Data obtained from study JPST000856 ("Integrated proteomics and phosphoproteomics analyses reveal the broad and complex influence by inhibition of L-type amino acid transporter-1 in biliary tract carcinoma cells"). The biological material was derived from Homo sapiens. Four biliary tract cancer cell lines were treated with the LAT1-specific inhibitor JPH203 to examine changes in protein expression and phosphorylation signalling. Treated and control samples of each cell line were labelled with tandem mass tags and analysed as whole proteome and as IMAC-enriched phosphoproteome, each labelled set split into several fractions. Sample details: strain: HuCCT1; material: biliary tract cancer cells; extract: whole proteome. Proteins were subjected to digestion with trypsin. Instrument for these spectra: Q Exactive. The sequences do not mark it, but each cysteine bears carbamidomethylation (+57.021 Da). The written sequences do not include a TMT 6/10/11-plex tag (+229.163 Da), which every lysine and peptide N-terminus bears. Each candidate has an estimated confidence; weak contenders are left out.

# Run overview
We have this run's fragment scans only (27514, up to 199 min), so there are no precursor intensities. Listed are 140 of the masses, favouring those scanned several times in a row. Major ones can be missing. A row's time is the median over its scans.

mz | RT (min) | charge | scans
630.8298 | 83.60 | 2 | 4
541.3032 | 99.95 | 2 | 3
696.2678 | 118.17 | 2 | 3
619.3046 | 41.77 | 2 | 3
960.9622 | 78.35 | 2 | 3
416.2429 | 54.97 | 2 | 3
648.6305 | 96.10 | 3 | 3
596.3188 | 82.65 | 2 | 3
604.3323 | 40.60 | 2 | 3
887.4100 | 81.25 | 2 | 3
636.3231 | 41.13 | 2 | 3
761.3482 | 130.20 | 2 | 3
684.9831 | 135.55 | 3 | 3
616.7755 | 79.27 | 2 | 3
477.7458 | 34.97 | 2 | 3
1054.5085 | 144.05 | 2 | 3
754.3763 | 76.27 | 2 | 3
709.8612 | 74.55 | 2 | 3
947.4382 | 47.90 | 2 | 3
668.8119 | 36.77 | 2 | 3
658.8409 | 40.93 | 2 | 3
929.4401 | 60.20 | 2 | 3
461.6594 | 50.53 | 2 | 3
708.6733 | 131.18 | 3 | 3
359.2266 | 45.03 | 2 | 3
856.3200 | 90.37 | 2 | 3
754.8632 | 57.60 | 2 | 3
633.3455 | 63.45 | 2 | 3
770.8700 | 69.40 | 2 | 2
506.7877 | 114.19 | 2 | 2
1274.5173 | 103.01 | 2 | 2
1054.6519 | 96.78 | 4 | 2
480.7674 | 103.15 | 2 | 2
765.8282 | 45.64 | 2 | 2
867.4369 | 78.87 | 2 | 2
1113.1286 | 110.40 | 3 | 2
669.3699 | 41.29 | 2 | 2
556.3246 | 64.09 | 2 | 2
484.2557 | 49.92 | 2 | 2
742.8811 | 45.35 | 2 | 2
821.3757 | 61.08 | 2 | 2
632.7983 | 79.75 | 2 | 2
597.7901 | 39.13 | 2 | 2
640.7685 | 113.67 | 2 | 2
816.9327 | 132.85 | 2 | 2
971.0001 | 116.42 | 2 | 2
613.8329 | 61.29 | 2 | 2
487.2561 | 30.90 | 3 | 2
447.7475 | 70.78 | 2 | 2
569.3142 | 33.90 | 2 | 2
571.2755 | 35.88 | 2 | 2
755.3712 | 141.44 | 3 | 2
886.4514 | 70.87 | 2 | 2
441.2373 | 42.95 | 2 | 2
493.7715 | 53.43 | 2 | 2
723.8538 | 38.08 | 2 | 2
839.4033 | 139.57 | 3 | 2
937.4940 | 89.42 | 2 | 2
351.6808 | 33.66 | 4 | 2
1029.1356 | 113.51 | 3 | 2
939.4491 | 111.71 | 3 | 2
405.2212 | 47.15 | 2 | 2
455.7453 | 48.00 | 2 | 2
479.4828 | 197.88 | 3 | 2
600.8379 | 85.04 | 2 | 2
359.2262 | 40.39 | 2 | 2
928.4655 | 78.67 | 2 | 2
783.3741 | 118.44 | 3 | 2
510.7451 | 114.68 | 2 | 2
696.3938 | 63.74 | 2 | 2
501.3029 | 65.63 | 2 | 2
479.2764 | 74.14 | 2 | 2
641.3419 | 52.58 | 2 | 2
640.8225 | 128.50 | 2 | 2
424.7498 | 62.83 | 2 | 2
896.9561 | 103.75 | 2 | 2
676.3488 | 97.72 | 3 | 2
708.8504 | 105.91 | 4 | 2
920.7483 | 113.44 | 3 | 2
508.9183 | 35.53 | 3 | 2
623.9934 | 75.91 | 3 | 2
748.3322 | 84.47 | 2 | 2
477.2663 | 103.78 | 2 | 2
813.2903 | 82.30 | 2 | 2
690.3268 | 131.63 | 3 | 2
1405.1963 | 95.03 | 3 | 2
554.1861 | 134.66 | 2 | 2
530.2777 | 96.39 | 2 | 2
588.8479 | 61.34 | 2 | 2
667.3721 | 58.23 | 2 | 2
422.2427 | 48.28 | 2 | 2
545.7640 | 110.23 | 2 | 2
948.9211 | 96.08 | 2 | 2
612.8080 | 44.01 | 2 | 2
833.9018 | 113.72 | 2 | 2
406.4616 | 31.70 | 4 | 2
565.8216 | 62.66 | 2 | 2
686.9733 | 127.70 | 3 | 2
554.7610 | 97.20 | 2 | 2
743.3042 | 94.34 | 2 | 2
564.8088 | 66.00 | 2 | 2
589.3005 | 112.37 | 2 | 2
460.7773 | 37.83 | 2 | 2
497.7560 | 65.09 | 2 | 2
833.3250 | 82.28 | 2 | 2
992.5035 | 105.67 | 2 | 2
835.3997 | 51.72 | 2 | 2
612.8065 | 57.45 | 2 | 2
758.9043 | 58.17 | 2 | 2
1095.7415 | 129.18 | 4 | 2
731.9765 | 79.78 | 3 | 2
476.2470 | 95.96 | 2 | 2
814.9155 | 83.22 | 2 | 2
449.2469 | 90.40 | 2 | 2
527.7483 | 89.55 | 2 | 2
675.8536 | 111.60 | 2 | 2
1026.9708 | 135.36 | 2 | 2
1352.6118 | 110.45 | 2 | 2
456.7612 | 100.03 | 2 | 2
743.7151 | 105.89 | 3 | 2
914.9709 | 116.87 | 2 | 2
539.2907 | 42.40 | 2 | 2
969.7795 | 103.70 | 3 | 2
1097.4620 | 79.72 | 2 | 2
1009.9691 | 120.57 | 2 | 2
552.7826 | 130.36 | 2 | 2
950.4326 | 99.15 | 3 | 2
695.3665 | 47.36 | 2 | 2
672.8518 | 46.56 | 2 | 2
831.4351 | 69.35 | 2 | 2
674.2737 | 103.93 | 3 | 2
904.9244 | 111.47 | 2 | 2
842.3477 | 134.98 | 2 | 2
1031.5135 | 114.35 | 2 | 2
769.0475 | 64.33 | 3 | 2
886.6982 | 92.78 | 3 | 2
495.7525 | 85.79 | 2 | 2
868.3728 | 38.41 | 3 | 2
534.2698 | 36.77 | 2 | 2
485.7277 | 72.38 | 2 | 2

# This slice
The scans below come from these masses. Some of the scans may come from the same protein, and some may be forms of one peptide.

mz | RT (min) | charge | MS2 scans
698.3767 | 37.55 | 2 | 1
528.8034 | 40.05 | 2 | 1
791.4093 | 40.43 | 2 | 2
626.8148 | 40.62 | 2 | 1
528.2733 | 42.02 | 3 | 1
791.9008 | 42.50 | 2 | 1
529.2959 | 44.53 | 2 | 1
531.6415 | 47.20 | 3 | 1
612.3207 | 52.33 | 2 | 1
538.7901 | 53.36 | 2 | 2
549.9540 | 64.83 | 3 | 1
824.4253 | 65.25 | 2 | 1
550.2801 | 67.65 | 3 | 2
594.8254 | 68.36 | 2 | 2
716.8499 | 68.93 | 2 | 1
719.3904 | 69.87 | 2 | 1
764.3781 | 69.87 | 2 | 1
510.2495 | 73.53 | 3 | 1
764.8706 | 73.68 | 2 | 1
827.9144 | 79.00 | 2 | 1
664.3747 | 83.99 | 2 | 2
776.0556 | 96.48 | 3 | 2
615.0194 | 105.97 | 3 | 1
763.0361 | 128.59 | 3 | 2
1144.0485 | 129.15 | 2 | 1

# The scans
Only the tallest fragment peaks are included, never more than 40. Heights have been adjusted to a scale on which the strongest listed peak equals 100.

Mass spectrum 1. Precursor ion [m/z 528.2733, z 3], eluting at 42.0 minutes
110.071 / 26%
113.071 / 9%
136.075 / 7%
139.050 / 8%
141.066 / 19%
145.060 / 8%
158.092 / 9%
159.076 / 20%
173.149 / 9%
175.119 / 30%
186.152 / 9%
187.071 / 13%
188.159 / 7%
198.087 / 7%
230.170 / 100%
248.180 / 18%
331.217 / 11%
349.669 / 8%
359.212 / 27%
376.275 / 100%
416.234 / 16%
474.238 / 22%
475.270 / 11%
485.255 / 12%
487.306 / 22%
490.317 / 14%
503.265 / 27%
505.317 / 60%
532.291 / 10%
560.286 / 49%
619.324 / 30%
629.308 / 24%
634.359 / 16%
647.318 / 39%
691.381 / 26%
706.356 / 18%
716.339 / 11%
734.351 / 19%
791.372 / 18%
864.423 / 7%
Proposed peptide: EGSGSSGTGEQ[Deamidated]K 90%
Source protein: Stress-70 protein, mitochondrial (HSPA9, P38646)
Identified fragments: int GT-18 (141.066) | int GS (145.060) | int GT (159.076) | int GE (187.071) | whole tag (230.170) | a1 (331.217) | b1 (359.212) | y1 (376.275) | b2 (416.234) | a3 (475.270) | b3-18 (485.255) | y2-18 (487.306) | b3 (503.265) | y2 (505.317) | a4 (532.291) | b4 (560.286) | a5 (619.324) | b5-18 (629.308) | y3 (634.359) | b5 (647.318) | y4 (691.381) | a6 (706.356) | b6-18 (716.339) | b6 (734.351) | b7 (791.372)

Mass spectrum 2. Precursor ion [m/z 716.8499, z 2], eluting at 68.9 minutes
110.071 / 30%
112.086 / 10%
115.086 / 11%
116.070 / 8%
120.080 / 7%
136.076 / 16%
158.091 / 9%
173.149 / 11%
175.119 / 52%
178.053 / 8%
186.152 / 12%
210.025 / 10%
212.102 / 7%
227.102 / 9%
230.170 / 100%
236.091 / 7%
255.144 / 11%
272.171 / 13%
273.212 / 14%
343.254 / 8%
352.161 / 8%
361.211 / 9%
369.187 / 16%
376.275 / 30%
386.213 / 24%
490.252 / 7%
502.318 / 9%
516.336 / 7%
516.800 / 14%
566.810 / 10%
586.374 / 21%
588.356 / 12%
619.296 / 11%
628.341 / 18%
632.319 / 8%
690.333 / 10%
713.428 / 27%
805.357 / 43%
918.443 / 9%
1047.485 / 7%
Proposed peptide: MEEAN[Deamidated]IQ[Deamidated]PNR 98%
Source protein: Leucine-rich PPR motif-containing protein, mitochondrial (LRPPRC, P42704)
Identified fragments: immonium R-17 (112.086) | y1-17 (158.091) | y1 (175.119) | whole tag (230.170) | b1 (361.211) | y3-17 (369.187) | y3 (386.213) | b2 (490.252) | b3 (619.296) | y5 (628.341) | b4 (690.333) | b5 (805.357) | b6 (918.443) | b7 (1047.485)

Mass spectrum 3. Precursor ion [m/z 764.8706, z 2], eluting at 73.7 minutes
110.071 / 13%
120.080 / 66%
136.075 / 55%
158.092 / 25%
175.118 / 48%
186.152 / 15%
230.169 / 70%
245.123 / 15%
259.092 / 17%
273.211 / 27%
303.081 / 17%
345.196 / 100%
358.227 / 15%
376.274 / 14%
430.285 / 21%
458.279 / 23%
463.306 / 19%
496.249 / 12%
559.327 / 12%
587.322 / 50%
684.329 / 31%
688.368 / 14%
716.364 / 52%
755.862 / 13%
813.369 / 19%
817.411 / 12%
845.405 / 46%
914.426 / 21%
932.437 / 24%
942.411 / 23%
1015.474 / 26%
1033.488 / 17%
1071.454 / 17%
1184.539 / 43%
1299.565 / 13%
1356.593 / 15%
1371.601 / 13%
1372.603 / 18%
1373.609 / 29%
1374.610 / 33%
Proposed peptide: DIQ[Deamidated]EESTFSSR 99%
Source protein: Leucine-rich PPR motif-containing protein, mitochondrial (LRPPRC, P42704)
Identified fragments: immonium F (120.080) | y1-17 (158.092) | y1 (175.118) | whole tag (230.169) | y2-17 (245.123) | int Q[Deamidated]E (259.092) | b1 (345.196) | a2 (430.285) | b2 (458.279) | y4 (496.249) | a3 (559.327) | b3 (587.322) | y6 (684.329) | a4 (688.368) | b4 (716.364) | prec-18^2 (755.862) | y7 (813.369) | a5 (817.411) | b5 (845.405) | b6-18 (914.426) | b6 (932.437) | y8 (942.411) | b7-18 (1015.474) | b7 (1033.488) | y9 (1071.454) | y10 (1184.539)

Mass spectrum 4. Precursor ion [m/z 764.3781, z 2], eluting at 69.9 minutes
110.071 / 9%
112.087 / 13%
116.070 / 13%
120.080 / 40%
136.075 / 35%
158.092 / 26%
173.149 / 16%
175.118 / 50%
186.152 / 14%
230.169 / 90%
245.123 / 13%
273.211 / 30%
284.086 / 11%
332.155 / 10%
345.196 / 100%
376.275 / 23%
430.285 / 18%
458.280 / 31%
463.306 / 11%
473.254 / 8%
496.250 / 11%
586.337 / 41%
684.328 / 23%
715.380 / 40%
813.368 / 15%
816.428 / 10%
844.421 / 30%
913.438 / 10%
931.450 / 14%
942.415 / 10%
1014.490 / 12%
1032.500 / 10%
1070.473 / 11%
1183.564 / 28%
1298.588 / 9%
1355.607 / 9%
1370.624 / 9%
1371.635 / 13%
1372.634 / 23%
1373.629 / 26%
Compared with scan 3, the neutral mass is about 0.98 Da lighter. The peaks in common include scan 3's b1, b2, y1, y4, y6, y7 and y8. Shifted by that mass: that scan's b3 to 586.337, b4 to 715.380, b5 to 844.421, b6 to 931.450, b7 to 1032.500.
Proposed peptide: DIQEESTFSSR 99%
Source protein: Leucine-rich PPR motif-containing protein, mitochondrial (LRPPRC, P42704)
Identified fragments: immonium R-17 (112.087) | immonium F (120.080) | y1-17 (158.092) | y1 (175.118) | whole tag (230.169) | y2-17 (245.123) | y3-17 (332.155) | b1 (345.196) | a2 (430.285) | b2 (458.280) | y4 (496.250) | b3 (586.337) | y6 (684.328) | b4 (715.380) | y7 (813.368) | a5 (816.428) | b5 (844.421) | b6-18 (913.438) | b6 (931.450) | y8 (942.415) | b7-18 (1014.490) | b7 (1032.500) | y9 (1070.473) | y10 (1183.564)

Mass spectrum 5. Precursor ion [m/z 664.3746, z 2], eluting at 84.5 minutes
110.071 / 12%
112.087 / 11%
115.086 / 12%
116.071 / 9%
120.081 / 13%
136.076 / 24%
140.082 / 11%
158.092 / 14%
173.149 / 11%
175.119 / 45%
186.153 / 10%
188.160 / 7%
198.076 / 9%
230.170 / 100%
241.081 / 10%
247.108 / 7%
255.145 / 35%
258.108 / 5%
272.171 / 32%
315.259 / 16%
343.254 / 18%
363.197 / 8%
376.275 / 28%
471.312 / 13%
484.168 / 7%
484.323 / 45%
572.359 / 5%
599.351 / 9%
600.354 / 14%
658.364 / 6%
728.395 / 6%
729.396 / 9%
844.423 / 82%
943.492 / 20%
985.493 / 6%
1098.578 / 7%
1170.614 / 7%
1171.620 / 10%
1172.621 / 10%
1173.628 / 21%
Proposed peptide: IQEEN[Deamidated]VIPR 99%
Source protein: Leucine-rich PPR motif-containing protein, mitochondrial (LRPPRC, P42704)
Identified fragments: immonium R-17 (112.087) | y1-17 (158.092) | y1 (175.119) | whole tag (230.170) | y2-17 (255.145) | int QE (258.108) | y2 (272.171) | a1 (315.259) | b1 (343.254) | b2 (471.312) | y4 (484.323) | a3 (572.359) | y5 (599.351) | b3 (600.354) | y6 (728.395) | b4 (729.396) | b5 (844.423) | b6 (943.492) | y8 (985.493)

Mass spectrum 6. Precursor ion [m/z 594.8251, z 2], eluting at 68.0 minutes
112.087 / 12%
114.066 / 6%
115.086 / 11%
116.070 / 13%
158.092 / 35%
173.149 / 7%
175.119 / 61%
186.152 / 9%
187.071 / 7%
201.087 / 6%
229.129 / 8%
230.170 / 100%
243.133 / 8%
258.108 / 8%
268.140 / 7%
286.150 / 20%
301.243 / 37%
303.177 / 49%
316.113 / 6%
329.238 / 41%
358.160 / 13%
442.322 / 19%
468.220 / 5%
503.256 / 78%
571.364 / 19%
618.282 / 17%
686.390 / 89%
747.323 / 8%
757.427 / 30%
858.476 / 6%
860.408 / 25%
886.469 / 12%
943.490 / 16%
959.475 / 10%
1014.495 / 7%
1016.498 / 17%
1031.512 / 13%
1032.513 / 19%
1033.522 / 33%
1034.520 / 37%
Proposed peptide: VLEN[Deamidated]AEGAR 99%
Source protein: Stress-70 protein, mitochondrial (HSPA9, P38646)
Identified fragments: immonium R-17 (112.087) | y1-17 (158.092) | y1 (175.119) | int N[Deamidated]A (187.071) | int AE (201.087) | y2-17 (229.129) | whole tag (230.170) | int LE (243.133) | int AEG (258.108) | y3-17 (286.150) | a1 (301.243) | y3 (303.177) | int EN[Deamidated]A (316.113) | b1 (329.238) | int LEN[Deamidated] (358.160) | b2 (442.322) | y5 (503.256) | b3 (571.364) | y6 (618.282) | b4 (686.390) | y7 (747.323) | b5 (757.427) | a6 (858.476) | y8 (860.408) | b6 (886.469) | b7 (943.490)

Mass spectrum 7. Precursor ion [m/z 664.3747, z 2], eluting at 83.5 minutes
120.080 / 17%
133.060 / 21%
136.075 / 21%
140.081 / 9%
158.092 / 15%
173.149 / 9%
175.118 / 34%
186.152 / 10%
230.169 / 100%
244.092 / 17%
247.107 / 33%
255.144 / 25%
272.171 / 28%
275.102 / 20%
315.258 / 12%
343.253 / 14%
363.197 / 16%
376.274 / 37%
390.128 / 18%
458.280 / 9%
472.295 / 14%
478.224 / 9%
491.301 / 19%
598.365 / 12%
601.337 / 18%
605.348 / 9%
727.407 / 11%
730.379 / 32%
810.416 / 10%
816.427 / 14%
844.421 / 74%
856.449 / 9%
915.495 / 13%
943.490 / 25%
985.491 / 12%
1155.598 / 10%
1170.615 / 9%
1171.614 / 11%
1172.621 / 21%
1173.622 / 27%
Same precursor as scan 5. A modification may sit on another residue here, which would move the fragments between the two sites. Shared peaks include scan 5's b1, b5, b6, y1, y2 and y8.
Proposed peptide: IQ[Deamidated]EENVIPR 99%
Source protein: Leucine-rich PPR motif-containing protein, mitochondrial (LRPPRC, P42704)
Identified fragments: y1-17 (158.092) | y1 (175.118) | whole tag (230.169) | int EN (244.092) | y2-17 (255.144) | y2 (272.171) | a1 (315.258) | b1 (343.253) | b2 (472.295) | y5 (598.365) | b3 (601.337) | y6 (727.407) | b4 (730.379) | a5 (816.427) | b5 (844.421) | y7 (856.449) | a6 (915.495) | b6 (943.490) | y8 (985.491)

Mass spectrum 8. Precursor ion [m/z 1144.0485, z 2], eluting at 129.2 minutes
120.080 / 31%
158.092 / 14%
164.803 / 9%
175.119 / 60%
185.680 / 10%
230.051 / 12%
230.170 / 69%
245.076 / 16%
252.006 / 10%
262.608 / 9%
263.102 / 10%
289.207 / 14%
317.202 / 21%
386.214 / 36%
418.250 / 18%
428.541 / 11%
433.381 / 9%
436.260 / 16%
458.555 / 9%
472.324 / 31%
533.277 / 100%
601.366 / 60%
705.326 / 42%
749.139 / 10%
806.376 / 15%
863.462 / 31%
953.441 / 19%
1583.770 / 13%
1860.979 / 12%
Proposed peptide: STN[Deamidated]GDTFLGGEDFDQ[Deamidated]ALLR 99%
Source protein: Stress-70 protein, mitochondrial (HSPA9, P38646)
Identified fragments: immonium F (120.080) | y1-17 (158.092) | y1 (175.119) | whole tag (230.170) | int ED (245.076) | int DF (263.102) | a1 (289.207) | b1 (317.202) | b2 (418.250) | y4 (472.324) | b3 (533.277) | y5 (601.366) | b5 (705.326) | b6 (806.376) | y7 (863.462) | b7 (953.441)

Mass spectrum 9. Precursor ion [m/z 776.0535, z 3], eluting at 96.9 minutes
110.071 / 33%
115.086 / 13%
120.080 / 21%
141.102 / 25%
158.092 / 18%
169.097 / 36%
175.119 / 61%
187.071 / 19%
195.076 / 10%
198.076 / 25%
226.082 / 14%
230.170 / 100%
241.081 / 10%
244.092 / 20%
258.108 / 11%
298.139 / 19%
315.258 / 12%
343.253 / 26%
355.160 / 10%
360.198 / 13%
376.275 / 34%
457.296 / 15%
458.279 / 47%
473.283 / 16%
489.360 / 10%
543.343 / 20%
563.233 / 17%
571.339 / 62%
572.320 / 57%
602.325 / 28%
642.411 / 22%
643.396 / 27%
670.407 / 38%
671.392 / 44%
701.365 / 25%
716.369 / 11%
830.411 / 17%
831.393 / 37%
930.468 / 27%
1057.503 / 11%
Proposed peptide: INNVPAEGENEVN[Deamidated]NELANR 70%; else INNVPAEGENEVNN[Deamidated]ELANR 15%
Localization is not certain.
Source protein: CYFIP-related Rac1 interactor B (CYRIB, Q9NUQ9)
Identified fragments under the best match: y1-17 (158.092) | y1 (175.119) | whole tag (230.170) | int AEG (258.108) | int PAE (298.139) | a1 (315.258) | b1 (343.253) | int PAEG (355.160) | y3 (360.198) | b2 (457.296) | y4 (473.283) | a3 (543.343) | b3 (571.339) | y5 (602.325) | a4 (642.411) | b4 (670.407) | y6 (716.369) | y7 (831.393) | y8 (930.468)

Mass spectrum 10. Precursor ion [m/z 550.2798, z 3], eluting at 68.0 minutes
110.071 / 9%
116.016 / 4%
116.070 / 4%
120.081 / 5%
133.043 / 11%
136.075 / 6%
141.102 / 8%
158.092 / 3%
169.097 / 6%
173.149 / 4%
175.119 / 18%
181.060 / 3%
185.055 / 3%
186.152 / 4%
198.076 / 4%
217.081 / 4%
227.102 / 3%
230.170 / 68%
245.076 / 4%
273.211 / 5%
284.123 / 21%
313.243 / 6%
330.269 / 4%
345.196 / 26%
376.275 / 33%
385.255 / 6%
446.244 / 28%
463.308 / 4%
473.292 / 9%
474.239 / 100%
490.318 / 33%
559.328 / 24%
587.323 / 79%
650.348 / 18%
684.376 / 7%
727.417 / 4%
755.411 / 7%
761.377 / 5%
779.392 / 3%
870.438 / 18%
Proposed peptide: DQ[Deamidated]LPADECNK 99%
Source protein: Stress-70 protein, mitochondrial (HSPA9, P38646)
Identified fragments: immonium C(cam) (133.043) | int PA-28 (141.102) | int PA (169.097) | int DE-28 (217.081) | whole tag (230.170) | int DE (245.076) | int PAD (284.123) | b1 (345.196) | y1 (376.275) | a2 (446.244) | y2-17 (473.292) | b2 (474.239) | y2 (490.318) | a3 (559.328) | b3 (587.323) | y3 (650.348) | b4 (684.376) | a5 (727.417) | b5 (755.411) | y4-18 (761.377) | y4 (779.392) | b6 (870.438)

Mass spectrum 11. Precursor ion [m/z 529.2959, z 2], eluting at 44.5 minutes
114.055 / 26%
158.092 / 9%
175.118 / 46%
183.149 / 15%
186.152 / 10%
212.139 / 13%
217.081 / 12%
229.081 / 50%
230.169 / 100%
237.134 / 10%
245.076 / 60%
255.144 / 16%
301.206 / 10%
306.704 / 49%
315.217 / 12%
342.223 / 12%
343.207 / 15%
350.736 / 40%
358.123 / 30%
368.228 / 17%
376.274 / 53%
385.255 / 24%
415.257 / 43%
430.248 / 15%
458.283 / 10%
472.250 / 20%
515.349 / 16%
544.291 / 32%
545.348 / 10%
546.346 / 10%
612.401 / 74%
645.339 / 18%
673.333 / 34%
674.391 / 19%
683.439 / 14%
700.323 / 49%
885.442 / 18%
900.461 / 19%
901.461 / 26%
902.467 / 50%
Proposed peptide: AENQ[Deamidated]PIR 98%
Source protein: Leucine-rich PPR motif-containing protein, mitochondrial (LRPPRC, P42704)
Identified fragments: y1-17 (158.092) | y1 (175.118) | whole tag (230.169) | b1 (301.206) | y3-17 (368.228) | y3 (385.255) | b2 (430.248) | b3 (544.291) | a4 (645.339) | b4 (673.333)

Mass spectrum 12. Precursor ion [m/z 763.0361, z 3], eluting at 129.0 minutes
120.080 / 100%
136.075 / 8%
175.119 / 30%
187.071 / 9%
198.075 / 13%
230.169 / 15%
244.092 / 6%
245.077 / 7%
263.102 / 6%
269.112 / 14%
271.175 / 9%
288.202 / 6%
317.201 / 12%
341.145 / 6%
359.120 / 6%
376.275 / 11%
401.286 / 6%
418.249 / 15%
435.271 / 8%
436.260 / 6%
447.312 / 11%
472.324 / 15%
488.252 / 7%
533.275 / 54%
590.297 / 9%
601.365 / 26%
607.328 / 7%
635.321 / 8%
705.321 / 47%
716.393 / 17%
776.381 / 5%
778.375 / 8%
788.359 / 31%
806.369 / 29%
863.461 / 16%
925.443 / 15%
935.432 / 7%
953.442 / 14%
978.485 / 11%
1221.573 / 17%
The same neutral mass as scan 8, at another charge and at about the same time. Shared peaks include scan 8's b3, b5, b6, b7, y1, y4, y5 and y7.
Proposed peptide: STN[Deamidated]GDTFLGGEDFDQ[Deamidated]ALLR 98%
Source protein: Stress-70 protein, mitochondrial (HSPA9, P38646)
Identified fragments: immonium F (120.080) | y1 (175.119) | int GE (187.071) | whole tag (230.169) | int GGE (244.092) | int ED (245.077) | int DF (263.102) | y2-17 (271.175) | y2 (288.202) | b1 (317.201) | int GGED (359.120) | y3 (401.286) | b2 (418.249) | y4 (472.324) | b3 (533.275) | b4 (590.297) | y5 (601.365) | b5 (705.321) | y6 (716.393) | a6 (778.375) | b6-18 (788.359) | b6 (806.369) | y7 (863.461) | a7 (925.443) | y17^2 (935.432) | b7 (953.442) | y8 (978.485) | y11 (1221.573)

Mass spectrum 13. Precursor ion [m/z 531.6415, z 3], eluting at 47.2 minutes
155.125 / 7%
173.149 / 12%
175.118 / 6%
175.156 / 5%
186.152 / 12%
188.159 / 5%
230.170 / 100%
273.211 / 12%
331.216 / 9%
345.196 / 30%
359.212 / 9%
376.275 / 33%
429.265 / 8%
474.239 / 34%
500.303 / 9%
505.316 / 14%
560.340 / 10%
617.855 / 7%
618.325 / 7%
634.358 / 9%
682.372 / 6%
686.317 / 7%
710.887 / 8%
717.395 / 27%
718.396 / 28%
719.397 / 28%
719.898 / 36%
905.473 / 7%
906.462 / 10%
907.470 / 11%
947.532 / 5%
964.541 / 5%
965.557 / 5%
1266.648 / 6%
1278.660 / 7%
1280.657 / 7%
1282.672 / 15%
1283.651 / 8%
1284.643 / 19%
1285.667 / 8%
Proposed peptide: EDQKEEK 99%
Source protein: Stress-70 protein, mitochondrial (HSPA9, P38646)
Identified fragments: whole tag (230.170) | a1 (331.216) | b1 (359.212) | y1 (376.275) | b2 (474.239) | y2 (505.316) | y5^2 (560.340) | y6^2 (617.855) | y3 (634.358)

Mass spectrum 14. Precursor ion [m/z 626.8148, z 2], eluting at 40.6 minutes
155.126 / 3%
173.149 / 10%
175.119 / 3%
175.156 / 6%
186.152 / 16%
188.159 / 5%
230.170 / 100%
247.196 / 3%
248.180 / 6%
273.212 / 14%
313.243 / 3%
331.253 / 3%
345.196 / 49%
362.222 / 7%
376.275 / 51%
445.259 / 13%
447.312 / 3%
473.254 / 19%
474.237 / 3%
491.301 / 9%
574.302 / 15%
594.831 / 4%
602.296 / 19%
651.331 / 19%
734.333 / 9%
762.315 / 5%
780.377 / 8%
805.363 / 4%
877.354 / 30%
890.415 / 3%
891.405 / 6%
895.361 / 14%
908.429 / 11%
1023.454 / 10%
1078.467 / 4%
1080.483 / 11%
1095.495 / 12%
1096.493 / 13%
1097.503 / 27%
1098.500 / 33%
Proposed peptide: DAGECN[Deamidated]K 99%
Source protein: Probable ATP-dependent RNA helicase DDX4 (DDX4, Q9NQI0)
Identified fragments: whole tag (230.170) | b1 (345.196) | y1 (376.275) | a3 (445.259) | b3 (473.254) | y2 (491.301) | a4 (574.302) | b4 (602.296) | y3 (651.331) | y4 (780.377) | b6 (877.354) | y6-18 (890.415) | y6-17 (891.405) | y6 (908.429)

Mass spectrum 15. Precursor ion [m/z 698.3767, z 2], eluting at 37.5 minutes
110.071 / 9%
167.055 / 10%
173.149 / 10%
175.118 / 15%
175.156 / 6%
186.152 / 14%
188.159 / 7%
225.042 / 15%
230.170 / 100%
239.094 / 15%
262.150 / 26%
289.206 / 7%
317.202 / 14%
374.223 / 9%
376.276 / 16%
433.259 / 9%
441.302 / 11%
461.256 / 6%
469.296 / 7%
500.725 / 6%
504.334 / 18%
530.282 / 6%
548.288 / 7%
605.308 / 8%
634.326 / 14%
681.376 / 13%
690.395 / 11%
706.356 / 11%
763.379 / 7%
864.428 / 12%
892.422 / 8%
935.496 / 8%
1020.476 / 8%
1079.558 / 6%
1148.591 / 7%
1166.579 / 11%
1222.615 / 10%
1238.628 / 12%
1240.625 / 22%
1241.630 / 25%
Proposed peptide: SGSSGTGEQK 99%
Source protein: Stress-70 protein, mitochondrial (HSPA9, P38646)
Identified fragments: whole tag (230.170) | a1 (289.206) | b1 (317.202) | b2 (374.223) | y1 (376.276) | a3 (433.259) | b3 (461.256) | y2 (504.334) | b4-18 (530.282) | b4 (548.288) | b5 (605.308) | y4 (690.395) | b6 (706.356) | b7 (763.379) | a8 (864.428) | b8 (892.422) | y7 (935.496) | b9 (1020.476) | y9 (1079.558)

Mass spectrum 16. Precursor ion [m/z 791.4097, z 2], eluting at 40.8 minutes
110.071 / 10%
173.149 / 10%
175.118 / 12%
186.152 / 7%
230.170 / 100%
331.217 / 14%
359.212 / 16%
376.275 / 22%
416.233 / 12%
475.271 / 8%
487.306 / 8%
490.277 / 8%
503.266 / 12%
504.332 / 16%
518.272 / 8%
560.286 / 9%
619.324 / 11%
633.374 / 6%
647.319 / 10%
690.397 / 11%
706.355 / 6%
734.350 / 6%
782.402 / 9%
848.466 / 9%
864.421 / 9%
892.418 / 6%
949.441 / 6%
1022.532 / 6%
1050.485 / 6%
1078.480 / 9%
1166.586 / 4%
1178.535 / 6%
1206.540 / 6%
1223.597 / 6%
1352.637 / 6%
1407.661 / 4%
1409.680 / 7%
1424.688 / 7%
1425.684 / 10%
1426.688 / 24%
Against scan 1, the neutral mass is about 0.99 Da lighter. Recurring here: that scan's b1, b2, b3, b4, b5, b6 and y1. Shifted by that mass: scan 1's y2 to 504.332, y3 to 633.374, y4 to 690.397.
Proposed peptide: EGSGSSGTGEQK 99%
Source protein: Stress-70 protein, mitochondrial (HSPA9, P38646)
Identified fragments: whole tag (230.170) | a1 (331.217) | b1 (359.212) | y1 (376.275) | b2 (416.233) | a3 (475.271) | y2-17 (487.306) | b3 (503.266) | y2 (504.332) | b4 (560.286) | a5 (619.324) | y3 (633.374) | b5 (647.319) | y4 (690.397) | a6 (706.355) | b6 (734.350) | prec-18^2 (782.402) | y6 (848.466) | a8 (864.421) | b8 (892.418) | b9 (949.441) | y8 (1022.532) | a10 (1050.485) | b10 (1078.480) | y10 (1166.586) | b11 (1206.540) | y11 (1223.597)

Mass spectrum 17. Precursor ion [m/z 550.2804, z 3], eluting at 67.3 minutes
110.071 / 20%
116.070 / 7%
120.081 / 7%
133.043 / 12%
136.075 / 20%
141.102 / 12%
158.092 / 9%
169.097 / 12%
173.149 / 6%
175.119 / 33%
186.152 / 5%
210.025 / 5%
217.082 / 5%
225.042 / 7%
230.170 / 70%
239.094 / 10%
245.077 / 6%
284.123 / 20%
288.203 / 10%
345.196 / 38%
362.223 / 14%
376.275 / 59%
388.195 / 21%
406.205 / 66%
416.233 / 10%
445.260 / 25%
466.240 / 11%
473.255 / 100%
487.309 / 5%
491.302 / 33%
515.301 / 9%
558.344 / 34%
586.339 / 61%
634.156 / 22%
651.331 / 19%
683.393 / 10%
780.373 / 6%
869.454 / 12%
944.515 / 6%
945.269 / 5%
Proposed peptide: DQLPADECN[Deamidated]K 99%
Source protein: Stress-70 protein, mitochondrial (HSPA9, P38646)
Identified fragments: immonium C(cam) (133.043) | int PA-28 (141.102) | int PA (169.097) | int DE-28 (217.082) | whole tag (230.170) | int DE (245.077) | int PAD (284.123) | b1 (345.196) | y1 (376.275) | a2 (445.260) | b2 (473.255) | y2 (491.302) | a3 (558.344) | b3 (586.339) | y3 (651.331) | b4 (683.393) | y4 (780.373) | b6 (869.454)

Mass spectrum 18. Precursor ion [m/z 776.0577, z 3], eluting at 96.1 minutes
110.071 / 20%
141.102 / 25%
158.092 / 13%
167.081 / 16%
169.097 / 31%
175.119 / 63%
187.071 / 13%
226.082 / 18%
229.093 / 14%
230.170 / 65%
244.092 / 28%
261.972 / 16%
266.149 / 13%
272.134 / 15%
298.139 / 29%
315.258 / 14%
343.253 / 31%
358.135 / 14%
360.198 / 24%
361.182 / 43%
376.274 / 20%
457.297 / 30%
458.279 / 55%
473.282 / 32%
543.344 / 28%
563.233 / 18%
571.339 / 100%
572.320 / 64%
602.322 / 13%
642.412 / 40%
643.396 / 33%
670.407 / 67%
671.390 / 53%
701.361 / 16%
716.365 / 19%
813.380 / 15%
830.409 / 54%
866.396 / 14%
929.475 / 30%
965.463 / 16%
Proposed peptide: INNVPAEGENEVNNELANR selected as M+1 45%; else IN[Deamidated]NVPAEGENEVNNELANR 25%; else INN[Deamidated]VPAEGENEVNNELANR 10%; else INNVPAEGEN[Deamidated]EVNNELANR 5%
Source protein: CYFIP-related Rac1 interactor B (CYRIB, Q9NUQ9)
Identified fragments under the best match: int PA-28 (141.102) | y1-17 (158.092) | int PA (169.097) | y1 (175.119) | int EG (187.071) | int EN-18 (226.082) | int NN (229.093) | whole tag (230.170) | int EN (244.092) | y2-17 (272.134) | int PAE (298.139) | a1 (315.258) | b1 (343.253) | int NNE (358.135) | y3 (360.198) | b2 (457.297) | y4 (473.282) | a3 (543.344) | b3 (571.339) | y5 (602.322) | a4 (642.412) | b4 (670.407) | y6 (716.365) | y7-17 (813.380) | y7 (830.409) | y8 (929.475)

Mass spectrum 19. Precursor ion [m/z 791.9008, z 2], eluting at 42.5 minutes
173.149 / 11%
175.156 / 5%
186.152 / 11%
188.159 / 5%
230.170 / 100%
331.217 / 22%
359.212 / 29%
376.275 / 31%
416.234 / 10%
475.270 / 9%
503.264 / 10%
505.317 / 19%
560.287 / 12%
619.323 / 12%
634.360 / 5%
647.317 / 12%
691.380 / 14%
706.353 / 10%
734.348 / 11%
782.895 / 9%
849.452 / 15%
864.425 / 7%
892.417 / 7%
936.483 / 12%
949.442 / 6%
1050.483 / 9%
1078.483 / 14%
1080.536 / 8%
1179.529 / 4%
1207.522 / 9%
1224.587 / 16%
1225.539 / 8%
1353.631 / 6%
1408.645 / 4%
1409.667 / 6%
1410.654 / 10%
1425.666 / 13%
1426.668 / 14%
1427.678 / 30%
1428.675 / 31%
Same neutral mass as scan 1, in a different charge state and at about the same time. Recurring here: that scan's b3, b4, b5, b6, y1, y2, y3 and y4.
Proposed peptide: EGSGSSGTGEQ[Deamidated]K 99%
Source protein: Stress-70 protein, mitochondrial (HSPA9, P38646)
Identified fragments: whole tag (230.170) | a1 (331.217) | b1 (359.212) | y1 (376.275) | b2 (416.234) | a3 (475.270) | b3 (503.264) | y2 (505.317) | b4 (560.287) | a5 (619.323) | y3 (634.360) | b5 (647.317) | y4 (691.380) | a6 (706.353) | b6 (734.348) | prec-18^2 (782.895) | y6 (849.452) | a8 (864.425) | b8 (892.417) | y7 (936.483) | b9 (949.442) | a10 (1050.483) | b10 (1078.483) | y9 (1080.536) | a11 (1179.529) | b11 (1207.522) | y11 (1224.587)

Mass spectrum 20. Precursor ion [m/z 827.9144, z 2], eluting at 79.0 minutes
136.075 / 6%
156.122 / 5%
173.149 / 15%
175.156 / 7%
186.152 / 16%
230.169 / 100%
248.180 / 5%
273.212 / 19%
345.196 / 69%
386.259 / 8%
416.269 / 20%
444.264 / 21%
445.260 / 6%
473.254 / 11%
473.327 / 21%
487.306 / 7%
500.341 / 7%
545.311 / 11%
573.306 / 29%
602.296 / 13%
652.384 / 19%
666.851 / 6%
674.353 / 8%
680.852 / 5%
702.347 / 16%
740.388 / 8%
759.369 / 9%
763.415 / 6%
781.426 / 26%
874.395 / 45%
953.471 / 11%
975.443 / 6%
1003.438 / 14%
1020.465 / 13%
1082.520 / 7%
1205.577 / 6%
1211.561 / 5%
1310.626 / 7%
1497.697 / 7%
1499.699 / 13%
Proposed peptide: DVEEGDEKFE 99%
Source protein: Ribosome maturation protein SBDS (SBDS, Q9Y3A5)
Identified fragments: whole tag (230.169) | b1 (345.196) | a2 (416.269) | b2 (444.264) | int EK (487.306) | a3 (545.311) | b3 (573.306) | y3 (652.384) | a4 (674.353) | b8^2 (680.852) | b4 (702.347) | b5 (759.369) | y4-18 (763.415) | y4 (781.426) | b6 (874.395) | y6 (953.471) | a7 (975.443) | b7 (1003.438) | y7 (1082.520) | y8 (1211.561) | y9 (1310.626)

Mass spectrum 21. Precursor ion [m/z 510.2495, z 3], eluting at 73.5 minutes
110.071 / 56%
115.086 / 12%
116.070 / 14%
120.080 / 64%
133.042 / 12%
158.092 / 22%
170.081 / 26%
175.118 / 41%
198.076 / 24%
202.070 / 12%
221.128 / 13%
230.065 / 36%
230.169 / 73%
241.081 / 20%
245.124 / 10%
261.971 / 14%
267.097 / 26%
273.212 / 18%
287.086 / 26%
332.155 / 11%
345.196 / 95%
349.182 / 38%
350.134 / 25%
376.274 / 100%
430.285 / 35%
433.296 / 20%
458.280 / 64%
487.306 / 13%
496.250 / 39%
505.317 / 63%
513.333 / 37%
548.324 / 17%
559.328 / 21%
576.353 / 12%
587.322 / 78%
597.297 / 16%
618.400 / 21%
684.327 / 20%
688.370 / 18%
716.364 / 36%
Same neutral mass as scan 3, in a different charge state and at about the same time. The peaks in common include scan 3's b1, b2, b3, b4, y1, y4 and y6.
Proposed peptide: DIQ[Deamidated]EESTFSSR 99%
Source protein: Leucine-rich PPR motif-containing protein, mitochondrial (LRPPRC, P42704)
Identified fragments: immonium F (120.080) | y1-17 (158.092) | y1 (175.118) | whole tag (230.169) | y2-17 (245.124) | y3-17 (332.155) | b1 (345.196) | y3 (349.182) | a2 (430.285) | b2 (458.280) | y4 (496.250) | a3 (559.328) | b3 (587.322) | y5 (597.297) | y6 (684.327) | a4 (688.370) | b4 (716.364)

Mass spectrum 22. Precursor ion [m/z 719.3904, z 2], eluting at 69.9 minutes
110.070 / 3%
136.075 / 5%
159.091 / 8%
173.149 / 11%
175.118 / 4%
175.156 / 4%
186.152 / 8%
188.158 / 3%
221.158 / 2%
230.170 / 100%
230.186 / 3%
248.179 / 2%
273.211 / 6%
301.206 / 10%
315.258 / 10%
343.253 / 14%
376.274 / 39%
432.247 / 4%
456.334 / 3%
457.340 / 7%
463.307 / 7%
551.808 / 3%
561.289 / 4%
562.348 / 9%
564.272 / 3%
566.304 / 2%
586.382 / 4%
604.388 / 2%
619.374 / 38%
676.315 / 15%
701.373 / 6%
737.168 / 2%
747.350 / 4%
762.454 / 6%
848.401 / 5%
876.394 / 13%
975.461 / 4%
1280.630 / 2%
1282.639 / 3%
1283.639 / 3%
Proposed peptide: AMQ[Deamidated]DAEVSK 90%
Source protein: Stress-70 protein, mitochondrial (HSPA9, P38646)
Identified fragments: whole tag (230.170) | a1 (273.211) | b1 (301.206) | y1 (376.274) | b2 (432.247) | y2 (463.307) | b3 (561.289) | b4 (676.315) | b5 (747.350) | y5 (762.454) | a6 (848.401) | b6 (876.394) | b7 (975.461)

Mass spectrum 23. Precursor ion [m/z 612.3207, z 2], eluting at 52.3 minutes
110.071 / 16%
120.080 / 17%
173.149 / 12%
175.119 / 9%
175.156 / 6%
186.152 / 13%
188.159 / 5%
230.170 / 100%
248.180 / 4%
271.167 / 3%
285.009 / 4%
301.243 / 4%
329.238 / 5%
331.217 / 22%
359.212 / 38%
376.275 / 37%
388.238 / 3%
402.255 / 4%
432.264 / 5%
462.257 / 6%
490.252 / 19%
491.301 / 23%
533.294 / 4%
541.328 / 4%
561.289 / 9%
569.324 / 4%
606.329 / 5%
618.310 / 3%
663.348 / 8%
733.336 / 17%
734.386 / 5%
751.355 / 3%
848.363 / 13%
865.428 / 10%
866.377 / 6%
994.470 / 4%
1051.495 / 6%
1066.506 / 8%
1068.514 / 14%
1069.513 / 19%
Proposed peptide: EMAGDN[Deamidated]K 99%
Source protein: Stress-70 protein, mitochondrial (HSPA9, P38646)
Identified fragments: whole tag (230.170) | a1 (331.217) | b1 (359.212) | y1 (376.275) | a2 (462.257) | b2 (490.252) | y2 (491.301) | a3 (533.294) | b3 (561.289) | y3 (606.329) | b4 (618.310) | y4 (663.348) | b5 (733.336) | y5 (734.386) | b6 (848.363) | y6 (865.428)

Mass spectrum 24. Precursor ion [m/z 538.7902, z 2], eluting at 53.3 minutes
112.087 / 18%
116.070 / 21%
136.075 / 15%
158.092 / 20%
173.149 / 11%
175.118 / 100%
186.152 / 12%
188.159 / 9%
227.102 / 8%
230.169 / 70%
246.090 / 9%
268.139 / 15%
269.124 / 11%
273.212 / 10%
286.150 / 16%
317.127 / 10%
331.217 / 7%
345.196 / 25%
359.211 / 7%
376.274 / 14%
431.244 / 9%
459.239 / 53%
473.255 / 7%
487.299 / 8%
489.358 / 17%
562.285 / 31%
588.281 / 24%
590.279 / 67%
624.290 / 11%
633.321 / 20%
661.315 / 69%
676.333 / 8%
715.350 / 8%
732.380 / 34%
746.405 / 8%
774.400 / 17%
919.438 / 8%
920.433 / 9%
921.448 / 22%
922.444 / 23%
Proposed peptide: DNMALQR 99%
Source protein: Stress-70 protein, mitochondrial (HSPA9, P38646)
Identified fragments: immonium R-17 (112.087) | y1-17 (158.092) | y1 (175.118) | whole tag (230.169) | int NM (246.090) | y2-17 (286.150) | int NMA (317.127) | b1 (345.196) | a2 (431.244) | b2 (459.239) | y4 (487.299) | a3 (562.285) | b3 (590.279) | a4 (633.321) | b4 (661.315) | y6-17 (715.350) | y6 (732.380) | a5 (746.405) | b5 (774.400)

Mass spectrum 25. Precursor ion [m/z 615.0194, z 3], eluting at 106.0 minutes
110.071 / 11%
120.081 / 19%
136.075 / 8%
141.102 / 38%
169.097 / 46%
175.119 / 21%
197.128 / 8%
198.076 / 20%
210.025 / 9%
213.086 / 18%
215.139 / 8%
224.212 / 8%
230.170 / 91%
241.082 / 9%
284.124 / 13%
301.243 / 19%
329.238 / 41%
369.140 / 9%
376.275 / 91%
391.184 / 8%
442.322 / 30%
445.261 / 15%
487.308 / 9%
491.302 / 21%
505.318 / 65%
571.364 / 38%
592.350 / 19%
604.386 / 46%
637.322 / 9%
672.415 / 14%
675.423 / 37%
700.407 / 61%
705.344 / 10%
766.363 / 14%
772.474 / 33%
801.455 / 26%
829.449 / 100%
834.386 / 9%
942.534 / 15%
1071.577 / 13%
Proposed peptide: VIEEQ[Deamidated]LEPAVEK 99%
Source protein: Leucine-rich PPR motif-containing protein, mitochondrial (LRPPRC, P42704)
Identified fragments: int PA-28 (141.102) | int PA (169.097) | whole tag (230.170) | a1 (301.243) | b1 (329.238) | y1 (376.275) | b2 (442.322) | y2-18 (487.308) | y2 (505.318) | b3 (571.364) | y3 (604.386) | a4 (672.415) | y4 (675.423) | b4 (700.407) | y5 (772.474) | a5 (801.455) | b5 (829.449) | b6 (942.534) | b7 (1071.577)

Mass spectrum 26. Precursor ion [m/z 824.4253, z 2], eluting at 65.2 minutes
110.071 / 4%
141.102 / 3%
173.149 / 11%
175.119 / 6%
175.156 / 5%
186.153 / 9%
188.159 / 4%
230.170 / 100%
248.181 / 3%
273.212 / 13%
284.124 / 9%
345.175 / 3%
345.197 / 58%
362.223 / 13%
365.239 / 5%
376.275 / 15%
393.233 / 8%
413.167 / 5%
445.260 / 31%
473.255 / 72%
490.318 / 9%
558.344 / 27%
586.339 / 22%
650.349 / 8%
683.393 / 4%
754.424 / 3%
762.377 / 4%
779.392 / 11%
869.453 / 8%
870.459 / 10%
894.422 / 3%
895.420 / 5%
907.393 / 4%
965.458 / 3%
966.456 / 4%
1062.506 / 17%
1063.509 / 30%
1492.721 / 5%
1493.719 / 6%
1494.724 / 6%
Against scan 10, this peptide measures about 0.98 Da lighter. The peaks in common include that scan's b1, y1, y2, y3 and y4. Shifted by that mass: scan 10's b2 to 473.255, b3 to 586.339, b4 to 683.393, b5 to 754.424, b6 to 869.453.
Proposed peptide: DQLPADECNK 99%
Source protein: Stress-70 protein, mitochondrial (HSPA9, P38646)
Identified fragments: whole tag (230.170) | int PAD (284.124) | b1 (345.197) | y1 (376.275) | int PADE (413.167) | a2 (445.260) | b2 (473.255) | y2 (490.318) | a3 (558.344) | b3 (586.339) | y3 (650.349) | b4 (683.393) | b5 (754.424) | y4 (779.392) | b6 (869.453) | y5 (894.422) | y6 (965.458) | y6 iso1 (966.456) | y7 (1062.506)

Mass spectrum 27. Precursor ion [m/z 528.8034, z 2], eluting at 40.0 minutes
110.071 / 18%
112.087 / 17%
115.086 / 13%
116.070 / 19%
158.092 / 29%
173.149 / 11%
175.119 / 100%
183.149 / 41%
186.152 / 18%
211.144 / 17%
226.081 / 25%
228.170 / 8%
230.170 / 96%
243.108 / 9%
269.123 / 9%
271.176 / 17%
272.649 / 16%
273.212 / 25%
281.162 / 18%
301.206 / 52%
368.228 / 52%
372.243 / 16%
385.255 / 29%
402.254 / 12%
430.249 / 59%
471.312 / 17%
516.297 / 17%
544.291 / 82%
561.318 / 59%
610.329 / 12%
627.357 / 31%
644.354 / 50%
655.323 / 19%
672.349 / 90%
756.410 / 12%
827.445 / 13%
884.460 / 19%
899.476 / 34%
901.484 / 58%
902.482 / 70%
Compared with scan 11, this peptide measures about 0.98 Da lighter. Recurring here: that scan's b1, b2, b3, y1 and y3. Shifted by that mass: scan 11's b4 to 672.349.
Proposed peptide: AENQPIR 98%
Source protein: Leucine-rich PPR motif-containing protein, mitochondrial (LRPPRC, P42704)
Identified fragments: immonium R-17 (112.087) | y1-17 (158.092) | y1 (175.119) | int PI-28 (183.149) | int PI (211.144) | whole tag (230.170) | int NQ (243.108) | y2-17 (271.176) | a1 (273.212) | b1 (301.206) | y3-17 (368.228) | y3 (385.255) | a2 (402.254) | b2 (430.249) | a3 (516.297) | b3 (544.291) | y5-17 (610.329) | y5 (627.357) | a4 (644.354) | b4-17 (655.323) | b4 (672.349)

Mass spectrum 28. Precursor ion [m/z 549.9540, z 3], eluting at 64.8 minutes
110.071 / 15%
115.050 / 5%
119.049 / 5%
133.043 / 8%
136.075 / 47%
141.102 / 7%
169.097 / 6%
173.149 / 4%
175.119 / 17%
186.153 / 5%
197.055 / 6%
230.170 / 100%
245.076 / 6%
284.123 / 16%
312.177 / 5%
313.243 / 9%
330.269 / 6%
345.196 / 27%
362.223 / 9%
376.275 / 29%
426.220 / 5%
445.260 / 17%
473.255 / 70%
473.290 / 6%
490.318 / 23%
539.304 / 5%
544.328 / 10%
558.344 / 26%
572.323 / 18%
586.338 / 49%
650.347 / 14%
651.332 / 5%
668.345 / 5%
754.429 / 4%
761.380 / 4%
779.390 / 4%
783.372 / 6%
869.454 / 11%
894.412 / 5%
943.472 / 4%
Same neutral mass as scan 26, at another charge and at about the same time. Shared peaks include scan 26's b3, b5, b6, y1, y2, y3, y4 and y5.
Proposed peptide: DQLPADECNK 99%
Source protein: Stress-70 protein, mitochondrial (HSPA9, P38646)
Identified fragments: immonium C(cam) (133.043) | int PA-28 (141.102) | int PA (169.097) | whole tag (230.170) | int DE (245.076) | int PAD (284.123) | b1 (345.196) | y1 (376.275) | a2 (445.260) | b2 (473.255) | y2-17 (473.290) | y2 (490.318) | a3 (558.344) | b3 (586.338) | y3 (650.347) | b5 (754.429) | y4-18 (761.380) | y4 (779.390) | b6 (869.454) | y5 (894.412)

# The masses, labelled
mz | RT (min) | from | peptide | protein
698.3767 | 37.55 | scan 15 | SGSSGTGEQK | HSPA9
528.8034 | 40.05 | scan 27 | AENQPIR | LRPPRC
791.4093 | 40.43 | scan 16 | EGSGSSGTGEQK | HSPA9
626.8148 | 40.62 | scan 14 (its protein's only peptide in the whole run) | DAGECN[Deamidated]K | DDX4 (rests on one peptide)
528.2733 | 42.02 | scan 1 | EGSGSSGTGEQ[Deamidated]K | HSPA9
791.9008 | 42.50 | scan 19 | EGSGSSGTGEQ[Deamidated]K | HSPA9
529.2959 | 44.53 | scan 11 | AENQ[Deamidated]PIR | LRPPRC
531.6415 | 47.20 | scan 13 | EDQKEEK | HSPA9
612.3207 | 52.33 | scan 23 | EMAGDN[Deamidated]K | HSPA9
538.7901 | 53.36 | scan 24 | DNMALQR | HSPA9
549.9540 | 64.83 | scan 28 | DQLPADECNK | HSPA9
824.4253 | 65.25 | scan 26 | DQLPADECNK | HSPA9
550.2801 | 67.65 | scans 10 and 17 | DQLPADECN[Deamidated]K | HSPA9
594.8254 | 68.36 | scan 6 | VLEN[Deamidated]AEGAR | HSPA9
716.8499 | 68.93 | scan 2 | MEEAN[Deamidated]IQ[Deamidated]PNR | LRPPRC
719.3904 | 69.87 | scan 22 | AMQ[Deamidated]DAEVSK | HSPA9
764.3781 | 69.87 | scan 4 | DIQEESTFSSR | LRPPRC
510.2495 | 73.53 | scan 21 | DIQ[Deamidated]EESTFSSR | LRPPRC
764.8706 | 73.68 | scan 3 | DIQ[Deamidated]EESTFSSR | LRPPRC
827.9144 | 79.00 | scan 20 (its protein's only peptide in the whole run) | DVEEGDEKFE | SBDS (rests on one peptide)
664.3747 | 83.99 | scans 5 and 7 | IQEEN[Deamidated]VIPR | LRPPRC
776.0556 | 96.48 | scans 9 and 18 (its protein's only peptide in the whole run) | INNVPAEGENEVN[Deamidated]NELANR (site uncertain) | CYRIB (rests on one peptide)
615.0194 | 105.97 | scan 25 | VIEEQ[Deamidated]LEPAVEK | LRPPRC
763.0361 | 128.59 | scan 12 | STN[Deamidated]GDTFLGGEDFDQ[Deamidated]ALLR | HSPA9
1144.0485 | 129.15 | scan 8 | STN[Deamidated]GDTFLGGEDFDQ[Deamidated]ALLR | HSPA9

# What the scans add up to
- Scans 1, 6, 8, 10, 12, 13, 15, 16, 17, 19, 22, 23, 24, 26 and 28: 9 peptides of Stress-70 protein, mitochondrial (HSPA9, P38646). These scans cover residues 77-85, 266-284, 301-307, 369-377, 492-498, 601-610 and 660-678 of its 679 residues.
- Scans 2, 3, 4, 5, 7, 11, 21, 25 and 27: 5 peptides of Leucine-rich PPR motif-containing protein, mitochondrial (LRPPRC, P42704). These scans cover residues 67-77, 188-197, 673-679, 981-989 and 1225-1236 of its 1394 residues.